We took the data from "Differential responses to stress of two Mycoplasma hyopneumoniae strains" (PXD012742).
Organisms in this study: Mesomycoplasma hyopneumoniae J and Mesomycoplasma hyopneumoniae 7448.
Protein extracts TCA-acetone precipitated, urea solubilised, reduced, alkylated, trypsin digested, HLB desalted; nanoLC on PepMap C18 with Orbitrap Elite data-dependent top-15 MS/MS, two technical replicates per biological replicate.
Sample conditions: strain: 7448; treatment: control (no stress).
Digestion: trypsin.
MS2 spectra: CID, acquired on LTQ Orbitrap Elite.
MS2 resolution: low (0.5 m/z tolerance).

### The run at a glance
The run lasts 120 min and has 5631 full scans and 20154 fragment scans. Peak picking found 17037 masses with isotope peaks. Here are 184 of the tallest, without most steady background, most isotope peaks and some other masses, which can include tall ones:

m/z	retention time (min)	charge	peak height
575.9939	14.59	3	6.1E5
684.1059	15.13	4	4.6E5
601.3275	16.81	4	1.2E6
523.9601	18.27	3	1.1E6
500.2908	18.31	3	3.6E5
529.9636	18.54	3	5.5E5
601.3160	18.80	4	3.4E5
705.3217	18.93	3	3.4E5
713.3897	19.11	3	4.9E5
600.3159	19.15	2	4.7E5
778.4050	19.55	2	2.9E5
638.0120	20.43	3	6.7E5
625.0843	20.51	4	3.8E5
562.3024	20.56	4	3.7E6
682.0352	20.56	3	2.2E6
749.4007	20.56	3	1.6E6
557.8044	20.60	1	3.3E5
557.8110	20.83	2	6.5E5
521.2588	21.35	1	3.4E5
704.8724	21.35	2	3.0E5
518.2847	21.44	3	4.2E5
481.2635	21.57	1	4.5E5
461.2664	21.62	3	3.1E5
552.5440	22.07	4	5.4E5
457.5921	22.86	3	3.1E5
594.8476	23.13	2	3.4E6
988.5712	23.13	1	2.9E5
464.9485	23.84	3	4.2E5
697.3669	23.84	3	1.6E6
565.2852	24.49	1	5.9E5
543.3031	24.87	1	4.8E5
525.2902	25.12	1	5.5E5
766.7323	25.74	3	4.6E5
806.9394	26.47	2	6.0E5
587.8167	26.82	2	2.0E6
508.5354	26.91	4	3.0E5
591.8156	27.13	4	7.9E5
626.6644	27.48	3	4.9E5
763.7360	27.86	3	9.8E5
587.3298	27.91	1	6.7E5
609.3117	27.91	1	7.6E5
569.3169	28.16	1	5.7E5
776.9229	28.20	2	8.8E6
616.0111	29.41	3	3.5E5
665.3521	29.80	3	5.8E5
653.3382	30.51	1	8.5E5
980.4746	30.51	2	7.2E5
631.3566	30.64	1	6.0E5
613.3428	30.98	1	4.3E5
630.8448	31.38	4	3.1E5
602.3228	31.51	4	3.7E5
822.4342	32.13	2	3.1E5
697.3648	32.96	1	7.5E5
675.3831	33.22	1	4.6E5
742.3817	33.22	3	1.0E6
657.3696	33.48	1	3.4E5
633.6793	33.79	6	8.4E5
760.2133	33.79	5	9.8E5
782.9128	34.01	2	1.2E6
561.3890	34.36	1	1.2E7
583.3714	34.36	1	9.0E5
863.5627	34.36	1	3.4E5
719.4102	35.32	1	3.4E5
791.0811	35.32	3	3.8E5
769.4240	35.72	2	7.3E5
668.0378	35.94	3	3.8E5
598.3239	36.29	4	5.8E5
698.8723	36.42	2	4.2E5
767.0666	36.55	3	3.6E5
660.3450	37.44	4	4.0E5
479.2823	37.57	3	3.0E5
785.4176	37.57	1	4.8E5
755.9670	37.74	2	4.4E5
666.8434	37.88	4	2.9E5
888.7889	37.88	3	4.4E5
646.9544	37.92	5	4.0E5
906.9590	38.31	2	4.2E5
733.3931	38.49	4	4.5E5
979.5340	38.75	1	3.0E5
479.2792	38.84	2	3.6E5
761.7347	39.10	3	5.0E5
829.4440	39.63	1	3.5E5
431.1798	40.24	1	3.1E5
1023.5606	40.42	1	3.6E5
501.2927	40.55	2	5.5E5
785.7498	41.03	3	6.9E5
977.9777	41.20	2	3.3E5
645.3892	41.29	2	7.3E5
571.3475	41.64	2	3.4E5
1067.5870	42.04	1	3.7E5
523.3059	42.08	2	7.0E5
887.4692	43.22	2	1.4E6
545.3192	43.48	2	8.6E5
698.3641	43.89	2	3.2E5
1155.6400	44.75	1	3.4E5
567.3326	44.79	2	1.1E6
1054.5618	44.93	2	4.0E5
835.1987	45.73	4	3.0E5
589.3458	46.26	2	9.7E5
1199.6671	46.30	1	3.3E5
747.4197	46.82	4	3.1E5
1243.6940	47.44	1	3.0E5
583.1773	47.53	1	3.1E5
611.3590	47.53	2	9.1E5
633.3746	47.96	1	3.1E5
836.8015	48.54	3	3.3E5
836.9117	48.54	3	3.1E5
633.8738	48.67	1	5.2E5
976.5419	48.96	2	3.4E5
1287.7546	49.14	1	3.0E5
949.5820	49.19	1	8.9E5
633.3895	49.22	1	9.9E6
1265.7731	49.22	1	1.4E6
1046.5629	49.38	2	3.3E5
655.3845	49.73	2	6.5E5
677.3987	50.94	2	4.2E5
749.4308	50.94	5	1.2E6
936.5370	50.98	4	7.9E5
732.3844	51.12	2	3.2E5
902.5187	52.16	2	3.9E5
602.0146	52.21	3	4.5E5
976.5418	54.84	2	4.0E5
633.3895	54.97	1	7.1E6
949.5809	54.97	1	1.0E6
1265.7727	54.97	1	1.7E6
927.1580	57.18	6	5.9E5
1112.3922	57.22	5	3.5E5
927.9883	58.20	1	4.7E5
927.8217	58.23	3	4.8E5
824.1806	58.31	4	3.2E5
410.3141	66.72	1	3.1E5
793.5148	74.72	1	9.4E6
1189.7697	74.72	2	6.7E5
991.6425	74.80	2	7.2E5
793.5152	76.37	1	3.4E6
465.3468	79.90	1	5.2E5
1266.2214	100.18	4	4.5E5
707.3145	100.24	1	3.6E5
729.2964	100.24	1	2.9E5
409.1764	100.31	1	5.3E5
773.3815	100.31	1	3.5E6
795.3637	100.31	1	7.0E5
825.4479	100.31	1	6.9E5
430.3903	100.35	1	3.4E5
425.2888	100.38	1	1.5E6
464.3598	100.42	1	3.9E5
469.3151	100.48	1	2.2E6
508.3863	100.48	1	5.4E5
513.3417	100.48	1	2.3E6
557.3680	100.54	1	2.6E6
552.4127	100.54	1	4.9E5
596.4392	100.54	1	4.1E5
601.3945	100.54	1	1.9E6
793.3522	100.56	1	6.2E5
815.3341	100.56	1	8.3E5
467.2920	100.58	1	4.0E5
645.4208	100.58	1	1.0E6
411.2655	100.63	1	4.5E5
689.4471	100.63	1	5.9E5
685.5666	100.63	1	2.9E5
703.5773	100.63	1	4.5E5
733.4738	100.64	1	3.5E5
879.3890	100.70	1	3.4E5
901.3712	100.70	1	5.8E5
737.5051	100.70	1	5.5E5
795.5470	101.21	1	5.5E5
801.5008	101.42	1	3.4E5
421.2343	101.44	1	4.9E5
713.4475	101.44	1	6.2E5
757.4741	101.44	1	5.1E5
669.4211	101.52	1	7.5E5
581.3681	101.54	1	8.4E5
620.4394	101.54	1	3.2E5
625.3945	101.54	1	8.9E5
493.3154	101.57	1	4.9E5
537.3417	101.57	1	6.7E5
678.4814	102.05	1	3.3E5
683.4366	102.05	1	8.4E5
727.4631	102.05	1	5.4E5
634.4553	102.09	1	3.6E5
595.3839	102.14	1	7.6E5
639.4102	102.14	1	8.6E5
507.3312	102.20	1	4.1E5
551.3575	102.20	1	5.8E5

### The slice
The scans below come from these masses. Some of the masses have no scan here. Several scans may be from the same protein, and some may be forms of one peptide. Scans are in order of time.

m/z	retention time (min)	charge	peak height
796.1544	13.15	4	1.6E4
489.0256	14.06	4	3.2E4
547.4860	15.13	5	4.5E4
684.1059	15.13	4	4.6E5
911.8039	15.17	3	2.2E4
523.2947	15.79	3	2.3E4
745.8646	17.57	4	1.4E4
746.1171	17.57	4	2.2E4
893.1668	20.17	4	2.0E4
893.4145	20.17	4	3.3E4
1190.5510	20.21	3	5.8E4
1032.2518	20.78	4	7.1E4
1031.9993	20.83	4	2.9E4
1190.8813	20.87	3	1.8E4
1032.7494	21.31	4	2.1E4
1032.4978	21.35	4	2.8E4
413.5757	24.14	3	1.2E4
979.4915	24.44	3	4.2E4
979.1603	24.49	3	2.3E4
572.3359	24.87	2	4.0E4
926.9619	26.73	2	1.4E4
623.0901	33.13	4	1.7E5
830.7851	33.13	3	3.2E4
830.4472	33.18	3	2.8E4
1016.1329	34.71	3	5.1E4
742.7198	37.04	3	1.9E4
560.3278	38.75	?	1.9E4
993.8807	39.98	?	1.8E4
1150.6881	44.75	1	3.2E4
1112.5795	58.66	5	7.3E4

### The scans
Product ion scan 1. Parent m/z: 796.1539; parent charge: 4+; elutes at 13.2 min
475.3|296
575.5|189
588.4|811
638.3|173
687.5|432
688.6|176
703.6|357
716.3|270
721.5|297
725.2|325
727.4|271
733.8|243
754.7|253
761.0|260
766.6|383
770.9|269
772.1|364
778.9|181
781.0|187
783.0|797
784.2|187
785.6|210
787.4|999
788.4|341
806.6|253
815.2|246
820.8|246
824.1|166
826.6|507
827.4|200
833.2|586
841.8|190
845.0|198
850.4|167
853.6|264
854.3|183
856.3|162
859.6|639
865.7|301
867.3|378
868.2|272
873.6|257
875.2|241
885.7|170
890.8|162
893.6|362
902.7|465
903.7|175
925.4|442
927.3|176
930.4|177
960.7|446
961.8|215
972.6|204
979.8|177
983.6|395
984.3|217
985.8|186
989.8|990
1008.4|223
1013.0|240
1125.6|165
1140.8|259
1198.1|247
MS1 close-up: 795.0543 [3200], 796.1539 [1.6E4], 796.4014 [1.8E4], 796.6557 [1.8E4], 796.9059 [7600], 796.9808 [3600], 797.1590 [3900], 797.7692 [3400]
Assignments: 475.3 = y4, 588.4 = y5, 687.5 = y6, 902.7 = y8, 925.4 = y17²⁺, 960.7 = y18²⁺, 989.8 = y28³⁺, 575.5 = b11²⁺, 703.6 = b20³⁺, 1140.8 = b22²⁺, 1198.1 = b23²⁺, 865.7 = b25³⁺, 688.6 = y6 13C, 903.7 = y8 13C
Best candidate: TNSTTTAKKTDLADNSTKNDATNTVLAQEK (almost certain, 99%)

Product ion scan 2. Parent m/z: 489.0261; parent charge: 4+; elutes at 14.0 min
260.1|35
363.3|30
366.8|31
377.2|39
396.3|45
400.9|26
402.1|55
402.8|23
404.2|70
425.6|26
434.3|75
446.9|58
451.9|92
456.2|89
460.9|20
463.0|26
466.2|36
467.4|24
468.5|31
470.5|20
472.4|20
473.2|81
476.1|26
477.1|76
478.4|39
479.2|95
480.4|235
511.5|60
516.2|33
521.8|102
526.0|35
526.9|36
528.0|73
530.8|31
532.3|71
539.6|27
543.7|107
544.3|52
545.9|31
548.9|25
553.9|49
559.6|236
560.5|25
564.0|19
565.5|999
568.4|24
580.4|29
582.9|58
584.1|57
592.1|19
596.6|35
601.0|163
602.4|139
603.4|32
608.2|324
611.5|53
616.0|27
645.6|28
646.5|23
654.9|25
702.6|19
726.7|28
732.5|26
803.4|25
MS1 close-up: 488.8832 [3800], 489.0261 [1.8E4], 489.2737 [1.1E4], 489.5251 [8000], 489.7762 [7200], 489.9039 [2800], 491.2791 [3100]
Assignments: 404.2 = y3, 532.3 = y4, 732.5 = y6, 803.4 = y7, 451.9 = y8²⁺, 543.7 = y10²⁺, 601.0 = y11²⁺, 565.5 = y15³⁺, 608.2 = y16³⁺, 260.1 = b2, 521.8 = y14-H2O³⁺, 559.6 = y15-H2O³⁺ or y15-NH3³⁺, 602.4 = b11-H2O²⁺ or y16-H2O³⁺
Best candidate: MKLENHNLAVASLKTQR (almost certain, 99%)

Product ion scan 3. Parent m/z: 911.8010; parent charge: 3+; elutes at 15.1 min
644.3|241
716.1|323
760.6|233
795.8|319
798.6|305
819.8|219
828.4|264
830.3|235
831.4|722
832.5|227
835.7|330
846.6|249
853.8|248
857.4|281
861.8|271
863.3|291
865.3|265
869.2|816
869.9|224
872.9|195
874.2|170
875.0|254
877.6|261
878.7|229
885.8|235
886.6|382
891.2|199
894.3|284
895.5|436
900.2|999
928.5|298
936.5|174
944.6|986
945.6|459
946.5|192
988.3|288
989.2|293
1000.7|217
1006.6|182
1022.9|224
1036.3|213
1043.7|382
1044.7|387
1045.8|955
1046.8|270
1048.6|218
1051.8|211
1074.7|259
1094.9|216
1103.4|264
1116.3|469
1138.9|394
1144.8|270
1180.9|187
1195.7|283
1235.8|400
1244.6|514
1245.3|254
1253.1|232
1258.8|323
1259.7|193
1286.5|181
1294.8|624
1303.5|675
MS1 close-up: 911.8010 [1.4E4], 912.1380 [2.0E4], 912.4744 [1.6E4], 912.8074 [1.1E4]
Assignments: 760.6 = y6, 831.4 = y7, 944.6 = y8, 1043.7 = y9, 1144.8 = y10, 1258.8 = y11, 716.1 = y13²⁺, 1045.8 = y19²⁺, 1103.4 = y20²⁺, 1138.9 = y21²⁺, 835.7 = y23³⁺, 1303.5 = y24²⁺, 869.2 = y24³⁺, 644.3 = b6, 1074.7 = b10, 795.8 = b15²⁺, 895.5 = b17²⁺, 1051.8 = b20²⁺, 1116.3 = b21²⁺, 1244.6 = b23²⁺, 828.4 = b8-NH3, 928.5 = b9-H2O, 830.3 = y15²⁺ or b23³⁺, 832.5 = y7 13C, 945.6 = y8 13C, 1259.7 = y11 13C
Best candidate: KTDLADNSTKNDATNTVLAQEKEVK (almost certain, 99%)

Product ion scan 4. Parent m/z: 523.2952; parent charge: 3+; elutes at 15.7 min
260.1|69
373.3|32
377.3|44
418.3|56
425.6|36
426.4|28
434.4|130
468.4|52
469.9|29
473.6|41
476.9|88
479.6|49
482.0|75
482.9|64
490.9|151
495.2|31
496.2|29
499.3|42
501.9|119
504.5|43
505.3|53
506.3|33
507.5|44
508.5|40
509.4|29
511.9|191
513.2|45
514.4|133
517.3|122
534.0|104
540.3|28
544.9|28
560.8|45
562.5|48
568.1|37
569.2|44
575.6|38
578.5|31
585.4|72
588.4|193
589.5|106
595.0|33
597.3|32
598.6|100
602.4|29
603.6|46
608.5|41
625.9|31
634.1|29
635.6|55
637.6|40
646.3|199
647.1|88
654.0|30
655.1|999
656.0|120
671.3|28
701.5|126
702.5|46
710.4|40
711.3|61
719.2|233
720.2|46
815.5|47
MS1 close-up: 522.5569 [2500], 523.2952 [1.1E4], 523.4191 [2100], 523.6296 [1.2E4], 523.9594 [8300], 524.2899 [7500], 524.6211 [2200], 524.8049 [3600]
Assignments: 418.3 = y4, 517.3 = y5, 588.4 = y6, 701.5 = y7, 815.5 = y8, 476.9 = y9²⁺, 534.0 = y10²⁺, 598.6 = y11²⁺, 719.2 = y13²⁺, 373.3 = b3, 434.4 = b7²⁺, 490.9 = b8²⁺, 499.3 = y5-H2O, 655.1 = y12²⁺ or b12²⁺, 702.5 = y7 13C
Best candidate: MKLENHNLAVASLK (almost certain, 99%)

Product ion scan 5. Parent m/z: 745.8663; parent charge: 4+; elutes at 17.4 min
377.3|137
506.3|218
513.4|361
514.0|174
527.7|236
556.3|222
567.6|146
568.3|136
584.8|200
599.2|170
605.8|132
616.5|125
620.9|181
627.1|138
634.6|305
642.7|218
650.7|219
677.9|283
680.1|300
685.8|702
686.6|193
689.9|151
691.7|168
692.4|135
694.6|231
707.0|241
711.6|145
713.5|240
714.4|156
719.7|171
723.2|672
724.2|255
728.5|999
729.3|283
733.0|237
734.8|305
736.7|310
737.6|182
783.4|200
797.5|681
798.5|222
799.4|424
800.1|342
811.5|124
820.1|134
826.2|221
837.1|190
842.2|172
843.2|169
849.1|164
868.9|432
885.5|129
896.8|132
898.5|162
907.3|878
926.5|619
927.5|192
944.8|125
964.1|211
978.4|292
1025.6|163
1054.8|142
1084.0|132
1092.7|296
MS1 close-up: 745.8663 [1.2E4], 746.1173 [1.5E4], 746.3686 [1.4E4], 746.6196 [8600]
Assignments: 377.3 = y3, 506.3 = y4, 634.6 = y5, 797.5 = y6, 926.5 = y7, 978.4 = y17²⁺, 513.4 = b9²⁺, 677.9 = b12²⁺, 734.8 = b14²⁺, 799.4 = b15²⁺, 907.3 = b17²⁺, 964.1 = b18²⁺, 685.8 = b19³⁺, 1092.7 = b20²⁺, 868.9 = b23³⁺, 798.5 = y6 13C, 927.5 = y7 13C
Best candidate: TSHFKVILVSQNGGESQNQEYQETEK (almost certain, 99%)

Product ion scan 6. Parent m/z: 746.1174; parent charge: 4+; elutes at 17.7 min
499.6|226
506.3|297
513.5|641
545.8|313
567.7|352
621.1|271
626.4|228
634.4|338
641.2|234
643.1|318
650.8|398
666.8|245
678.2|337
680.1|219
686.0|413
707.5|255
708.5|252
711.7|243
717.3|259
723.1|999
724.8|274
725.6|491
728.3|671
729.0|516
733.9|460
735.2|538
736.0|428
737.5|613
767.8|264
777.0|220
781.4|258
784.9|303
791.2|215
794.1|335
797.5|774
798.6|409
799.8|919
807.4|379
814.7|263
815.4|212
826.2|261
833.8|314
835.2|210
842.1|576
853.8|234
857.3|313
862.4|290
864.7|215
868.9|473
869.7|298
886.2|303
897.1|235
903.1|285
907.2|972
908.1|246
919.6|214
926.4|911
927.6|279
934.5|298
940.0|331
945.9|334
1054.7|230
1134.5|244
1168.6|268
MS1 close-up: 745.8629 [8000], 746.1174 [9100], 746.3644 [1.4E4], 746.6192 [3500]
Assignments: 506.3 = y4, 634.4 = y5, 797.5 = y6, 926.4 = y7, 1054.7 = y8, 1168.6 = y9, 513.5 = b9²⁺, 621.1 = b11²⁺, 678.2 = b12²⁺, 735.2 = b14²⁺, 799.8 = b15²⁺, 907.2 = b17²⁺, 686.0 = b19³⁺, 729.0 = b20³⁺, 798.6 = y6 13C, 927.6 = y7 13C
Best candidate: TSHFKVILVSQNGGESQNQEYQETEK selected as M+1 (about even, 45%); TSHFKVILVSQN(+0.98)GGESQNQEYQETEK (less likely, 30%); TSHFKVILVSQ(+0.98)NGGESQNQEYQETEK (less likely, 5%)

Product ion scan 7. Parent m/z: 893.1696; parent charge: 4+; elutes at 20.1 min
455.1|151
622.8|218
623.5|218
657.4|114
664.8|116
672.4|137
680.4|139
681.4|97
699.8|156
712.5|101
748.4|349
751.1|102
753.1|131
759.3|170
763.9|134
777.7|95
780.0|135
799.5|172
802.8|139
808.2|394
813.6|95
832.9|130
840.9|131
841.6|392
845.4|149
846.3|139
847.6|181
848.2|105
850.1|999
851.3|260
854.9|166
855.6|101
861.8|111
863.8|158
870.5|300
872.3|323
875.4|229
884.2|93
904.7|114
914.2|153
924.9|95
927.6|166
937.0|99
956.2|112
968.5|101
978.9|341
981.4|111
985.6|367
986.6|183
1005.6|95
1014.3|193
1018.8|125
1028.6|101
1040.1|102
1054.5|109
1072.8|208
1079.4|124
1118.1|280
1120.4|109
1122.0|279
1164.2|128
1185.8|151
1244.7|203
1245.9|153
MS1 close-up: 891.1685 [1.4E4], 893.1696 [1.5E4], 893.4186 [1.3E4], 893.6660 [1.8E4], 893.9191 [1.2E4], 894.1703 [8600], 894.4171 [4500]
Assignments: 748.4 = y7, 847.6 = y8, 904.7 = y9, 1018.8 = y10, 1244.7 = y12, 850.1 = y16²⁺, 914.2 = y17²⁺, 978.9 = y18²⁺, 1014.3 = y19²⁺, 1185.8 = y22²⁺, 657.4 = b6, 985.6 = b10, 808.2 = b16²⁺, 1054.5 = b11-H2O, 872.3 = b9 or b17²⁺, 986.6 = b10 13C, 1245.9 = y12 13C
Best candidate: SPENTQSGALSQQSQAEQPQNDPENGVDSQLSAK (highly likely, 90%)

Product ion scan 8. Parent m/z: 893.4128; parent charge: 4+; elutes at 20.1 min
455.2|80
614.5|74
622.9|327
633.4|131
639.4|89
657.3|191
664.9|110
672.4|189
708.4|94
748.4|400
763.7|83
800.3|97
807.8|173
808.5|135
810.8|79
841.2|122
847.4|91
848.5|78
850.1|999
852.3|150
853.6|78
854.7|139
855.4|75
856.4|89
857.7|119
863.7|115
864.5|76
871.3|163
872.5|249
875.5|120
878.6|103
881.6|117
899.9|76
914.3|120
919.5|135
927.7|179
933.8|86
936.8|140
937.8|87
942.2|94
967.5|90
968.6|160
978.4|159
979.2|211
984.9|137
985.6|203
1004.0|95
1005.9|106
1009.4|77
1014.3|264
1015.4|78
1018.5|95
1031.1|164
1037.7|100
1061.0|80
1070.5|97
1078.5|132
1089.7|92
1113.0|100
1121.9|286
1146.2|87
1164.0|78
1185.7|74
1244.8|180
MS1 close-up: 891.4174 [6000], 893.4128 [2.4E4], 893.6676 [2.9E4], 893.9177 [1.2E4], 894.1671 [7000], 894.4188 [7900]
Assignments: 633.4 = y6, 748.4 = y7, 1018.5 = y10, 1244.8 = y12, 622.9 = y12²⁺, 979.2 = y18²⁺, 1078.5 = y20²⁺, 657.3 = b6, 985.6 = b10, 936.8 = b18²⁺, 984.9 = b19²⁺, 1164.0 = b22²⁺, 967.5 = b10-H2O, 872.5 = b9 or b17²⁺
Best candidate: SPENTQSGALSQQSQAEQPQN(+0.98)DPENGVDSQLSAK (less likely, 25%); SPENTQSGALSQQSQAEQPQ(+0.98)NDPENGVDSQLSAK (less likely, 25%); SPENTQSGALSQQSQAEQ(+0.98)PQNDPENGVDSQLSAK (less likely, 15%); SPENTQSGALSQQSQ(+0.98)AEQPQNDPENGVDSQLSAK (less likely, 10%)

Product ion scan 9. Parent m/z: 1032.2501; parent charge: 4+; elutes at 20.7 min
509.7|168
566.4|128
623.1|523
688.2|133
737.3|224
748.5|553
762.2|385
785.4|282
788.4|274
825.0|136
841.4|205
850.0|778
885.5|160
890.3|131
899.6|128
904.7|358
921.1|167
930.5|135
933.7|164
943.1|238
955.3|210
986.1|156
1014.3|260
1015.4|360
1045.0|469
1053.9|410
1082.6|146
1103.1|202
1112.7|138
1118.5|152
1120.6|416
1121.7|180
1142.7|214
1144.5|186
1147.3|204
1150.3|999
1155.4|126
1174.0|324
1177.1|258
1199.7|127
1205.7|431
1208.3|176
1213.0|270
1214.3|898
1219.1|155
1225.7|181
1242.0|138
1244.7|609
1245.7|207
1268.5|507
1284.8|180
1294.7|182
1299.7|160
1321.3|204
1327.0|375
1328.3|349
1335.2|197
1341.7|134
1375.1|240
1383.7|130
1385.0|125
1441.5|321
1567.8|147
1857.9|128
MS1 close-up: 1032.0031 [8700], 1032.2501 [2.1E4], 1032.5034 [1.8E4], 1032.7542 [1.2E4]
Assignments: 748.5 = y7, 904.7 = y9, 1244.7 = y12, 623.1 = y12²⁺, 850.0 = y16²⁺, 1014.3 = y19²⁺, 1299.7 = b12, 986.1 = b19²⁺, 1150.3 = b22²⁺, 1214.3 = b23²⁺, 1327.0 = b25²⁺, 1383.7 = b26²⁺, 1441.5 = b27²⁺, 1112.7 = y21-H2O²⁺, 1245.7 = y12 13C
Best candidate: NLVTKSPENTQSGALSQQSQAEQPQNDPENGVDSQLSAK selected as M+1 (less likely, 35%); NLVTKSPEN(+0.98)TQSGALSQQSQAEQPQNDPENGVDSQLSAK (less likely, 10%); NLVTKSPENTQSGALSQ(+0.98)QSQAEQPQNDPENGVDSQLSAK (less likely, 5%); NLVTKSPENTQSGALSQQ(+0.98)SQAEQPQNDPENGVDSQLSAK (less likely, 5%)

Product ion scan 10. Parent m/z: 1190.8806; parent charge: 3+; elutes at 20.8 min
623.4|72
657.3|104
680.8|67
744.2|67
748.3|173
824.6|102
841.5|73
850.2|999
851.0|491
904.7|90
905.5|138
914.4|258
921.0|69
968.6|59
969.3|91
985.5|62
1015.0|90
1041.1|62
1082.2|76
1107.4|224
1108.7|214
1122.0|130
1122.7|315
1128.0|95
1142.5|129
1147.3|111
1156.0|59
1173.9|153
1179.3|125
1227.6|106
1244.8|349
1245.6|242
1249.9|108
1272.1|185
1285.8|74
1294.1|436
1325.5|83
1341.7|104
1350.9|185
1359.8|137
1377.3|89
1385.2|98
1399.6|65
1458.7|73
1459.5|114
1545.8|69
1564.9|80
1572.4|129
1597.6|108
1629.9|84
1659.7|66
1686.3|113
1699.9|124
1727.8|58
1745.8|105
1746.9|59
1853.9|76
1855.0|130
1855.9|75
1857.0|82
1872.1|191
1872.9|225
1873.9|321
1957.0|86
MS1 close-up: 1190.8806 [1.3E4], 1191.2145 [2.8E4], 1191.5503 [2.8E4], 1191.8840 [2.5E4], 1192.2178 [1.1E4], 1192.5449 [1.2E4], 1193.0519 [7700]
Against scan 7, this peptide measures about 0.97 Da heavier. Shared peaks include scan 7's b6, b10, y7, y9 and y17²⁺.
Assignments: 748.3 = y7, 904.7 = y9, 623.4 = y12²⁺, 680.8 = y13²⁺, 1699.9 = y16, 914.4 = y17²⁺, 1957.0 = y18, 1122.0 = y21²⁺, 1249.9 = y23²⁺, 1572.4 = y30²⁺, 657.3 = b6, 744.2 = b7, 985.5 = b10, 1872.1 = b18, 1227.6 = y12-H2O, 905.5 = y17-H2O²⁺, 968.6 = b10-NH3, 1597.6 = b16-NH3, 1853.9 = b18-H2O, 1872.9 = b18 13C
Best candidate: SPENTQSGALSQQSQAEQPQNDPEN(+0.98)GVDSQLSAK (more likely than not, 65%); SPENTQSGALSQQSQAEQPQN(+0.98)DPENGVDSQLSAK (less likely, 5%); SPENTQSGALSQQSQAEQPQ(+0.98)NDPENGVDSQLSAK (less likely, 5%)

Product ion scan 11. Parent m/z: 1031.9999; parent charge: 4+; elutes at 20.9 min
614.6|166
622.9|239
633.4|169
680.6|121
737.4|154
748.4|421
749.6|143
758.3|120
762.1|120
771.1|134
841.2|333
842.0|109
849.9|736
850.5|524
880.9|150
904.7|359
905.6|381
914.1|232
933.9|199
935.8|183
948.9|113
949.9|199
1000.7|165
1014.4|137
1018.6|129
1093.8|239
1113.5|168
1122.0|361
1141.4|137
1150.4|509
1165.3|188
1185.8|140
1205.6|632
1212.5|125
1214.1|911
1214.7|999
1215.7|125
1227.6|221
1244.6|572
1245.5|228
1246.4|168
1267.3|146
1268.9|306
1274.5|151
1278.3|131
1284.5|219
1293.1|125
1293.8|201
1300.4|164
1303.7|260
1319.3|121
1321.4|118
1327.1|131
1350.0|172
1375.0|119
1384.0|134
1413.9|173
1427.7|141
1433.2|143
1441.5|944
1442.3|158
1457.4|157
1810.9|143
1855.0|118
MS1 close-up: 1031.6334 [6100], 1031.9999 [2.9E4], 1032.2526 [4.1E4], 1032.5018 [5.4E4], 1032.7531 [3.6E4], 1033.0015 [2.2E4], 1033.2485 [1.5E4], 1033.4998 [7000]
Relative to scan 7, the neutral mass is about 555.32 Da heavier. Recurring here: that scan's y7, y9, y10, y12, y16²⁺, y17²⁺, y19²⁺ and y22²⁺. Shifted by that mass: scan 7's b6 to 1212.5 (b11 here).
Assignments: 633.4 = y6, 748.4 = y7, 904.7 = y9, 1018.6 = y10, 1244.6 = y12, 622.9 = y12²⁺, 680.6 = y13²⁺, 737.4 = y14²⁺, 849.9 = y16²⁺, 914.1 = y17²⁺, 1014.4 = y19²⁺, 1122.0 = y21²⁺, 1185.8 = y22²⁺, 1293.1 = y24²⁺, 1350.0 = y25²⁺, 1413.9 = y27²⁺, 1457.4 = y28²⁺, 1267.3 = y36³⁺, 1212.5 = b11, 1427.7 = b14, 771.1 = b15²⁺, 1150.4 = b22²⁺, 1214.1 = b23²⁺, 1327.1 = b25²⁺, 1384.0 = b26²⁺, 1441.5 = b27²⁺, 1227.6 = y12-NH3 or y35-H2O³⁺, 749.6 = y7 13C, 1245.5 = y12 13C
Best candidate: NLVTKSPENTQSGALSQQSQAEQPQNDPENGVDSQLSAK (highly likely, 90%)

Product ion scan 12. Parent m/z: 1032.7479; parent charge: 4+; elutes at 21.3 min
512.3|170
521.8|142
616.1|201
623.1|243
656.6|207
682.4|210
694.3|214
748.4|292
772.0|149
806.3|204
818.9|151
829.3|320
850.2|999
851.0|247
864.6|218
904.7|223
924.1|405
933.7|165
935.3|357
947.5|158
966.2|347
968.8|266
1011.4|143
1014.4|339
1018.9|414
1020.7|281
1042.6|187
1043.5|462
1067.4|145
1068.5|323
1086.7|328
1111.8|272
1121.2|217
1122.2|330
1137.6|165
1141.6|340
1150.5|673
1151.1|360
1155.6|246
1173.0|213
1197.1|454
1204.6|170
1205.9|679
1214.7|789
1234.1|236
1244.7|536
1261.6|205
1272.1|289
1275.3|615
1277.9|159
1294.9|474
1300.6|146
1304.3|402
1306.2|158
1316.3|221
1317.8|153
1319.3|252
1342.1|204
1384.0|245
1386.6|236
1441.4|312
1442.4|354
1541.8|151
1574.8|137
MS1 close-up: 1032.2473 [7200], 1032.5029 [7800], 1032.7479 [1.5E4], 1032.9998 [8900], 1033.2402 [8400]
Assignments: 748.4 = y7, 904.7 = y9, 1018.9 = y10, 1244.7 = y12, 623.1 = y12²⁺, 850.2 = y16²⁺, 1014.4 = y19²⁺, 1541.8 = b15, 1150.5 = b22²⁺, 1214.7 = b23²⁺, 1300.6 = b12 or y37³⁺
Best candidate: NLVTKSPEN(+0.98)TQSGALSQQSQAEQPQNDPENGVDSQLSAK selected as M+2 (less likely, 30%); N(+0.98)LVTKSPENTQSGALSQQSQAEQPQNDPENGVDSQLSAK selected as M+2 (less likely, 20%); NLVTKSPENTQSGALSQQSQAEQPQNDPEN(+0.98)GVDSQLSAK selected as M+2 (less likely, 5%); NLVTKSPENTQSGALSQQSQAEQPQN(+0.98)DPENGVDSQLSAK selected as M+2 (less likely, 5%)

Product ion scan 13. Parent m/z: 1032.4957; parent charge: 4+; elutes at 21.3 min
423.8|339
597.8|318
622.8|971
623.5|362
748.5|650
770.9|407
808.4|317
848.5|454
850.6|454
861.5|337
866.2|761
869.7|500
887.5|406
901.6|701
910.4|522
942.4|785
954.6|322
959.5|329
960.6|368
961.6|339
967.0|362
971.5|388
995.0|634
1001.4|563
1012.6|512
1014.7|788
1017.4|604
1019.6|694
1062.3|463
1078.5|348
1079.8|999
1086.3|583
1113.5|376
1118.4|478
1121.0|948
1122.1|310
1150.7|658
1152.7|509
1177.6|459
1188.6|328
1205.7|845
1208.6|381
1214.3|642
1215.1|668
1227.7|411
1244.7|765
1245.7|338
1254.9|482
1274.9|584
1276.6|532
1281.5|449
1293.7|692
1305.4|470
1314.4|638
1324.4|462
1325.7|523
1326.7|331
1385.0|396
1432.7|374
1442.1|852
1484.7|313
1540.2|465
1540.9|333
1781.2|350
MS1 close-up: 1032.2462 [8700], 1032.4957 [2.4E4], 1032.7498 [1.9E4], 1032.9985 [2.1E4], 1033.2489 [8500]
Assignments: 748.5 = y7, 1244.7 = y12, 1014.7 = y19²⁺, 1078.5 = y20²⁺, 1293.7 = y24²⁺, 770.9 = b15²⁺, 1214.3 = b23²⁺, 1442.1 = b27²⁺, 1245.7 = y12 13C
Best candidate: NLVTKSPENTQSGALSQQSQAEQPQN(+0.98)DPENGVDSQLSAK selected as M+1 (less likely, 35%); NLVTKSPENTQSGALSQQ(+0.98)SQAEQPQNDPEN(+0.98)GVDSQLSAK (less likely, 10%); NLVTKSPENTQSGALSQ(+0.98)QSQAEQPQNDPEN(+0.98)GVDSQLSAK (less likely, 10%)

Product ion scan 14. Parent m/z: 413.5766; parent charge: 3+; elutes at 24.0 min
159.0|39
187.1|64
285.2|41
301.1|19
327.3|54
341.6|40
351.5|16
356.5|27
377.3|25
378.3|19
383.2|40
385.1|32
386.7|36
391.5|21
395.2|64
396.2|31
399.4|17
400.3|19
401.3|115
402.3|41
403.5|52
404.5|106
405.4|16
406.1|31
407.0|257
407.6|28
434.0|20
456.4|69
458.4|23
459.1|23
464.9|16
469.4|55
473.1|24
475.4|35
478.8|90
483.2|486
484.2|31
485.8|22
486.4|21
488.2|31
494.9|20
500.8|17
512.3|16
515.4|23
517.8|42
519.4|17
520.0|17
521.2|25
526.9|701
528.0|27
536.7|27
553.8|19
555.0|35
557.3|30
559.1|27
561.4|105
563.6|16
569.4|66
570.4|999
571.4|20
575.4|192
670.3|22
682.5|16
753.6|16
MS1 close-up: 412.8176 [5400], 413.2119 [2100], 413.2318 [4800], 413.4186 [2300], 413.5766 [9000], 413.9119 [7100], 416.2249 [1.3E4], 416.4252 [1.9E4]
Assignments: 385.1 = y3, 456.4 = y4, 569.4 = y5, 377.3 = y7²⁺, 526.9 = y10²⁺, 570.4 = y11²⁺, 187.1 = b2, 486.4 = b5, 557.3 = b6, 670.3 = b7, 561.4 = y11-H2O²⁺
Best candidate: VSDALAILAHTK (almost certain, 99%)

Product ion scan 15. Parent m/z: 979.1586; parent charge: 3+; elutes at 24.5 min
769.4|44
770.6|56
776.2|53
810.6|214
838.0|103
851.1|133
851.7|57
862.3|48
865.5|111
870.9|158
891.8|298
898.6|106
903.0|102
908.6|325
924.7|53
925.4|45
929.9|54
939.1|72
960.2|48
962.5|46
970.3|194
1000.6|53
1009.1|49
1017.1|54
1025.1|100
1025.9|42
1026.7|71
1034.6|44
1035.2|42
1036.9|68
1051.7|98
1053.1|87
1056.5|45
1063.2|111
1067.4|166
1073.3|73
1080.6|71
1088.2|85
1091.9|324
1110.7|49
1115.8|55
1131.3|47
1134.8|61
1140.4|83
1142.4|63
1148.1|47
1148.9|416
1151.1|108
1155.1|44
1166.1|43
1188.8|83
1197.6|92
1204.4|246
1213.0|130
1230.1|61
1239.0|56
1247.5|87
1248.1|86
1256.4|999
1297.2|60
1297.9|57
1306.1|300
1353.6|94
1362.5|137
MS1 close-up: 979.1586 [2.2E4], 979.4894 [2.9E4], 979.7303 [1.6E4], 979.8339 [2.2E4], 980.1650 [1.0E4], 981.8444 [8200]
Assignments: 970.3 = y16²⁺, 1034.6 = y17²⁺, 1063.2 = y18²⁺, 1091.9 = y19²⁺, 1148.9 = y20²⁺, 1213.0 = y21²⁺, 1256.4 = y22²⁺, 838.0 = y22³⁺, 1306.1 = y23²⁺, 870.9 = y23³⁺, 1362.5 = y24²⁺, 908.6 = y24³⁺, 1053.1 = b19²⁺
Best candidate: VILVSQNGGESQNQEYQETEKNLVTK (highly likely, 90%)

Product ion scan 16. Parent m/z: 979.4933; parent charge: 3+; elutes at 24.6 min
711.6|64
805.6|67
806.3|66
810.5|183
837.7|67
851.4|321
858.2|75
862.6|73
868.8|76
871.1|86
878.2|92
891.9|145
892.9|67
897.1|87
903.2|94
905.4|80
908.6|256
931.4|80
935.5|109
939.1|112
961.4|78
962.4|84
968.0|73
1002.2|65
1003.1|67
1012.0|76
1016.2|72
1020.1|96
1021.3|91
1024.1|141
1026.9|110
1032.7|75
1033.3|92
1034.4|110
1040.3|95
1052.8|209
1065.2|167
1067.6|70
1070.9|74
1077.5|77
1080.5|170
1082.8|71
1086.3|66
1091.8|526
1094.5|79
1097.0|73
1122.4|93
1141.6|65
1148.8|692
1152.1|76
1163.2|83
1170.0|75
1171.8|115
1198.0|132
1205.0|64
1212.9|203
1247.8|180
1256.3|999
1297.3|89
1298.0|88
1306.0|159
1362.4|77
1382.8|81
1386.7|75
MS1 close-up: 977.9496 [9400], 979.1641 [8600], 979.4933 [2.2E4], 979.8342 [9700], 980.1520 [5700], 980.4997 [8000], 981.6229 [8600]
Against scan 15, this peptide measures about 1.00 Da heavier. Recurring here: that scan's y17²⁺, y19²⁺, y20²⁺, y22²⁺ and y23²⁺.
Assignments: 805.6 = y13²⁺, 862.6 = y14²⁺, 1034.4 = y17²⁺, 1091.8 = y19²⁺, 1148.8 = y20²⁺, 1256.3 = y22²⁺, 1306.0 = y23²⁺, 1003.1 = b18²⁺, 851.4 = b9-H2O, 1067.6 = b11-H2O
Best candidate: VILVSQN(+0.98)GGESQNQEYQETEKNLVTK (about even, 55%); VILVSQ(+0.98)NGGESQNQEYQETEKNLVTK (less likely, 5%)

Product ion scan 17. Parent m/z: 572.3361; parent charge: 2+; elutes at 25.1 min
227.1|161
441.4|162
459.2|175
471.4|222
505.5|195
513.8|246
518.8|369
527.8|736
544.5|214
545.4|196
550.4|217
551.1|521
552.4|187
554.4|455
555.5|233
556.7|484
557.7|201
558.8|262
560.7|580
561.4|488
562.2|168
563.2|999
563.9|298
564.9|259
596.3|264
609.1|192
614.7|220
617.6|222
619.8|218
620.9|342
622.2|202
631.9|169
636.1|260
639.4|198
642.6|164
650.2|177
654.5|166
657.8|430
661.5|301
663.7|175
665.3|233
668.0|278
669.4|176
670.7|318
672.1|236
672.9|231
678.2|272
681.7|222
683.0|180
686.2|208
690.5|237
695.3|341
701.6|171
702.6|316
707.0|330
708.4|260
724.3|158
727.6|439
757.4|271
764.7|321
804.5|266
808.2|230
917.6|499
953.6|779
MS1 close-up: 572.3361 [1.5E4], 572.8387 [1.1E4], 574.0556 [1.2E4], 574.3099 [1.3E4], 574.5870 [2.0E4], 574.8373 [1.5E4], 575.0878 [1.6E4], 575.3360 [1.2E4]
Assignments: 560.7 = y5, 804.5 = y7, 917.6 = y8, 459.2 = y8²⁺, 227.1 = b2, 953.6 = b8, 527.8 = b9²⁺, 563.2 = parent-H2O²⁺
Best candidate: LLIDEQKITA (about even, 55%)

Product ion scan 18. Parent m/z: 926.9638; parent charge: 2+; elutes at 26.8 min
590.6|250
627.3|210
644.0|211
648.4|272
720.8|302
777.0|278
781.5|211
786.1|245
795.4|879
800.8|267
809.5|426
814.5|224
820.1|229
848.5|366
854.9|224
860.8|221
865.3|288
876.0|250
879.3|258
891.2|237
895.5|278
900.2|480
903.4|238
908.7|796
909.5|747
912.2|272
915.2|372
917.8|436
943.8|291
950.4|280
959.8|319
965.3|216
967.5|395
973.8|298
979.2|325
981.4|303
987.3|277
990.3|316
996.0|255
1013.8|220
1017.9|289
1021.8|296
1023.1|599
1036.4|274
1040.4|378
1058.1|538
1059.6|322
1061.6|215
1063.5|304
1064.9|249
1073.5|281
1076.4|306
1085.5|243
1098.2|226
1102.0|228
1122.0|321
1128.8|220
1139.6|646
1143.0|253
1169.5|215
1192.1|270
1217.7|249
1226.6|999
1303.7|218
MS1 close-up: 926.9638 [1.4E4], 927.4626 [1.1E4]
Assignments: 648.4 = y6, 795.4 = y7, 981.4 = y9, 1139.6 = y11, 1226.6 = y12, 820.1 = y17²⁺, 627.3 = b7, 917.8 = parent-H2O²⁺
Best candidate: LTGGANLSGTSVFTEGEGR (highly likely, 90%)

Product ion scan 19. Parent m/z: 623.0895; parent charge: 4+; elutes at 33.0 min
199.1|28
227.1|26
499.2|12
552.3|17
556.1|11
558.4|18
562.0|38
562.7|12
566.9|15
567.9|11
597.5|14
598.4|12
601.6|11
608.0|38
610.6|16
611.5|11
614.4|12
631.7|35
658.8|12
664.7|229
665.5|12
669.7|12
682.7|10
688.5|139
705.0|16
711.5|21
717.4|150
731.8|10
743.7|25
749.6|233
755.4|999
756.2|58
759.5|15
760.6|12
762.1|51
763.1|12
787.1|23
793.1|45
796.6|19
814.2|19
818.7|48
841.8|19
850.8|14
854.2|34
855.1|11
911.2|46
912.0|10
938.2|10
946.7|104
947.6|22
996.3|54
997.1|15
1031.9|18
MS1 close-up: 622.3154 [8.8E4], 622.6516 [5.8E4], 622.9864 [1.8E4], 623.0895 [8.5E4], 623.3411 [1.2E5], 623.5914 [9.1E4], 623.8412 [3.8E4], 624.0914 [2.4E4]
Assignments: 762.1 = y13²⁺, 818.7 = y14²⁺, 854.2 = y15²⁺, 911.2 = y16²⁺, 946.7 = y17²⁺, 996.3 = y18²⁺, 664.7 = y18³⁺, 688.5 = y19³⁺, 717.4 = y20³⁺, 227.1 = b2, 199.1 = a2, 755.4 = y21³⁺ or a8
Best candidate: LINSAVANAINNHGFEHSNLIIK (almost certain, 99%)

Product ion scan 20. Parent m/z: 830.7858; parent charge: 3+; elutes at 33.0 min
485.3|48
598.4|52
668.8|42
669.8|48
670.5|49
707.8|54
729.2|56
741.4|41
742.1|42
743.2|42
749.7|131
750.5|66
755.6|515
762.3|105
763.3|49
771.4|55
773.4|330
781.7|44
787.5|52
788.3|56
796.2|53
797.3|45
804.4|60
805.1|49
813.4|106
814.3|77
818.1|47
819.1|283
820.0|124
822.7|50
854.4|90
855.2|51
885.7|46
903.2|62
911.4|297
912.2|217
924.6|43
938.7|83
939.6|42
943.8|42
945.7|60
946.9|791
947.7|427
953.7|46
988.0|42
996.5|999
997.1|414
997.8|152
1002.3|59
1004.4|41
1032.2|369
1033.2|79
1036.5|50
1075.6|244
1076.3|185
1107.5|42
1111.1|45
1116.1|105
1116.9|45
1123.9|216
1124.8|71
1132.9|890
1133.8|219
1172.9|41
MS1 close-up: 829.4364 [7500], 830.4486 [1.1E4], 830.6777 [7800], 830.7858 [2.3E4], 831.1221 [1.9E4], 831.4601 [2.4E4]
Assignments: 953.7 = y8, 762.3 = y13²⁺, 819.1 = y14²⁺, 911.4 = y16²⁺, 946.9 = y17²⁺, 996.5 = y18²⁺, 1032.2 = y19²⁺, 1075.6 = y20²⁺, 1132.9 = y21²⁺, 755.6 = y21³⁺, 598.4 = b6, 1116.1 = b21²⁺, 854.4 = b9 or y15²⁺
Best candidate: LINSAVANAIN(+0.98)NHGFEHSNLIIK (about even, 40%); LINSAVANAINN(+0.98)HGFEHSNLIIK (less likely, 35%); LINSAVANAINNHGFEHSN(+0.98)LIIK (less likely, 10%); LINSAVAN(+0.98)AINNHGFEHSNLIIK (less likely, 5%)

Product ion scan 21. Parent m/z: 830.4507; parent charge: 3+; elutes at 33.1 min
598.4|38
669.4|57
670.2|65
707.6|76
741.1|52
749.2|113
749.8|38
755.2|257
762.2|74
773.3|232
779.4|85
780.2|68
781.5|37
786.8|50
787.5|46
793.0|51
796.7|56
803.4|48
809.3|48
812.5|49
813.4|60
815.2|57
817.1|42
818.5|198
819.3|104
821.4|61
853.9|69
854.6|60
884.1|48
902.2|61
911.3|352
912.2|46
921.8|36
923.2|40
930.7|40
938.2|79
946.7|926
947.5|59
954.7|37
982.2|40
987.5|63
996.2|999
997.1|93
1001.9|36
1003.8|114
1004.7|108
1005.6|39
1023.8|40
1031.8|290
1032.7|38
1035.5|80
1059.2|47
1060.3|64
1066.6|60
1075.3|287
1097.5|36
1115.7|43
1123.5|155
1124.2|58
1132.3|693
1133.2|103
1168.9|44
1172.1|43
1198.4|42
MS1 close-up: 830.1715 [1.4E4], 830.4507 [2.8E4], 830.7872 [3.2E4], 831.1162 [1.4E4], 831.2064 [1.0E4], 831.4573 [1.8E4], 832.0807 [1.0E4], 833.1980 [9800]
Same neutral mass as scan 19, in a different charge state and at about the same time. Recurring here: scan 19's y14²⁺, y16²⁺, y17²⁺ and y18²⁺.
Assignments: 818.5 = y14²⁺, 911.3 = y16²⁺, 946.7 = y17²⁺, 996.2 = y18²⁺, 1031.8 = y19²⁺, 1075.3 = y20²⁺, 1132.3 = y21²⁺, 755.2 = y21³⁺
Best candidate: LINSAVANAINNHGFEHSNLIIK (almost certain, 99%)

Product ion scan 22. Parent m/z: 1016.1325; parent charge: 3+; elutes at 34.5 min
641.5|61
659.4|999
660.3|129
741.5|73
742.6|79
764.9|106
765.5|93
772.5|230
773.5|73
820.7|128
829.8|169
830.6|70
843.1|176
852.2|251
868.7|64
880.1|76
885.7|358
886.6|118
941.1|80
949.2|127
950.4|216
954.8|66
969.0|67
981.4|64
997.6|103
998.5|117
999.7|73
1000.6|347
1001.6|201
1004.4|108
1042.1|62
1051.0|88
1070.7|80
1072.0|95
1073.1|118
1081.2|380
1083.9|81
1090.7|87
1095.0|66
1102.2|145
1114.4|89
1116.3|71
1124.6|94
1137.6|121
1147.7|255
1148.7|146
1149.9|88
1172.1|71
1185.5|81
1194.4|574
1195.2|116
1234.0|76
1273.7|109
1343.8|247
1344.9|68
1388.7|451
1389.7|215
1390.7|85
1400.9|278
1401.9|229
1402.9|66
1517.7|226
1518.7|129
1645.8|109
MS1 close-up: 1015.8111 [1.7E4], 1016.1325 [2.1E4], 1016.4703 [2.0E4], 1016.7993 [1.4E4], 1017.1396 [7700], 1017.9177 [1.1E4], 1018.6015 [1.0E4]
Assignments: 1343.8 = b13, 1400.9 = b14 or b27²⁺, 1344.9 = b13 13C
Best candidate: SFGSGFNLAIDFSGGTNFLIESSNSSYDL (about even, 40%)

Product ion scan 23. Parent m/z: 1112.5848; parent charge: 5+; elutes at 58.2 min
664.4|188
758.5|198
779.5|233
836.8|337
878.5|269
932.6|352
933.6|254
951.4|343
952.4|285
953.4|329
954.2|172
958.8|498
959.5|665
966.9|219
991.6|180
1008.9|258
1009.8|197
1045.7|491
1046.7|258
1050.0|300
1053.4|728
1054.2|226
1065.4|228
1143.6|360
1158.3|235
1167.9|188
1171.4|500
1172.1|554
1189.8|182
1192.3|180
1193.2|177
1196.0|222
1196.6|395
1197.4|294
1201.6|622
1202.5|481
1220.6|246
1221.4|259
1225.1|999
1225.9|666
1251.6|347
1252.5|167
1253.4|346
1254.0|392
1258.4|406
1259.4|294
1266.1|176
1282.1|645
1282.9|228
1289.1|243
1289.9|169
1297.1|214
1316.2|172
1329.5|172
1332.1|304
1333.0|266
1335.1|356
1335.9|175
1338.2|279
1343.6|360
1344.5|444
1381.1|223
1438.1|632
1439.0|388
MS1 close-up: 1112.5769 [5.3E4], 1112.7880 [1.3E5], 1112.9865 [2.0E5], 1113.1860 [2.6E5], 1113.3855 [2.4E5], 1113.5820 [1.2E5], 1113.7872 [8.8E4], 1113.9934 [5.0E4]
Assignments: nothing assigned
Best candidate: no peptide assigned

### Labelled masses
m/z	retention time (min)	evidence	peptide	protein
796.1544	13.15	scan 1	TNSTTTAKKTDLADNSTKNDATNTVLAQEK	rplV
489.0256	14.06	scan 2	MKLENHNLAVASLKTQR	rplV
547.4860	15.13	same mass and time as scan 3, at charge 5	KTDLADNSTKNDATNTVLAQEKEVK	rplV
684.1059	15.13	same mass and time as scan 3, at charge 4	KTDLADNSTKNDATNTVLAQEKEVK	rplV
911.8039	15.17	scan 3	KTDLADNSTKNDATNTVLAQEKEVK	rplV
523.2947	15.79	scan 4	MKLENHNLAVASLK	rplV
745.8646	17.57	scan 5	TSHFKVILVSQNGGESQNQEYQETEK	rplV
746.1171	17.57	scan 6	TSHFKVILVSQNGGESQNQEYQETEK selected as M+1 (modification uncertain)	rplV
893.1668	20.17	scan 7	SPENTQSGALSQQSQAEQPQNDPENGVDSQLSAK	rplV
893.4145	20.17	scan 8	SPENTQSGALSQQSQAEQPQN(+0.98)DPENGVDSQLSAK (only a guess)	rplV, if the peptide is right
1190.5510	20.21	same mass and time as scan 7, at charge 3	SPENTQSGALSQQSQAEQPQNDPENGVDSQLSAK	rplV
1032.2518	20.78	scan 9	NLVTKSPENTQSGALSQQSQAEQPQNDPENGVDSQLSAK selected as M+1 (only a guess)	rplV, if the peptide is right
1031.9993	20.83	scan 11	NLVTKSPENTQSGALSQQSQAEQPQNDPENGVDSQLSAK	rplV
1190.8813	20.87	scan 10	SPENTQSGALSQQSQAEQPQNDPEN(+0.98)GVDSQLSAK (uncertain)	rplV, if the peptide is right
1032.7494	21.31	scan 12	NLVTKSPEN(+0.98)TQSGALSQQSQAEQPQNDPENGVDSQLSAK selected as M+2 (only a guess)	rplV, if the peptide is right
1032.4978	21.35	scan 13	NLVTKSPENTQSGALSQQSQAEQPQN(+0.98)DPENGVDSQLSAK selected as M+1 (only a guess)	rplV, if the peptide is right
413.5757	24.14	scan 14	VSDALAILAHTK	rplV
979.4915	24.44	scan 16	VILVSQN(+0.98)GGESQNQEYQETEKNLVTK (uncertain)	rplV, if the peptide is right
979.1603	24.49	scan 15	VILVSQNGGESQNQEYQETEKNLVTK	rplV
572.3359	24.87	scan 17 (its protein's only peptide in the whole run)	LLIDEQKITA (uncertain)	rplJ, if the peptide is right (rests on one peptide)
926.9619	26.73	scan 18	LTGGANLSGTSVFTEGEGR	secD
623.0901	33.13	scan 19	LINSAVANAINNHGFEHSNLIIK	rplV
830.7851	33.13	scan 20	LINSAVANAIN(+0.98)NHGFEHSNLIIK (site uncertain)	rplV
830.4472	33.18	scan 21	LINSAVANAINNHGFEHSNLIIK	rplV
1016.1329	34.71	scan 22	SFGSGFNLAIDFSGGTNFLIESSNSSYDL (only a guess)	secD, if the peptide is right
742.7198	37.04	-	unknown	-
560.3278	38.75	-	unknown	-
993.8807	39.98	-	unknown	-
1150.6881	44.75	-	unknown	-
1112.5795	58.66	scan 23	unknown	-

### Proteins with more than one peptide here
- Scans 1, 2, 3, 4, 5, 6, 7, 11, 14, 15, 19, 20 and 21: 10 peptides of Large ribosomal subunit protein uL22 (rplV, Q4A8H6). These scans cover residues 1-17, 35-46, 56-78 and 106-203 of its 203 residues. Scans 8, 9, 10, 12, 13 and 16 may belong here too.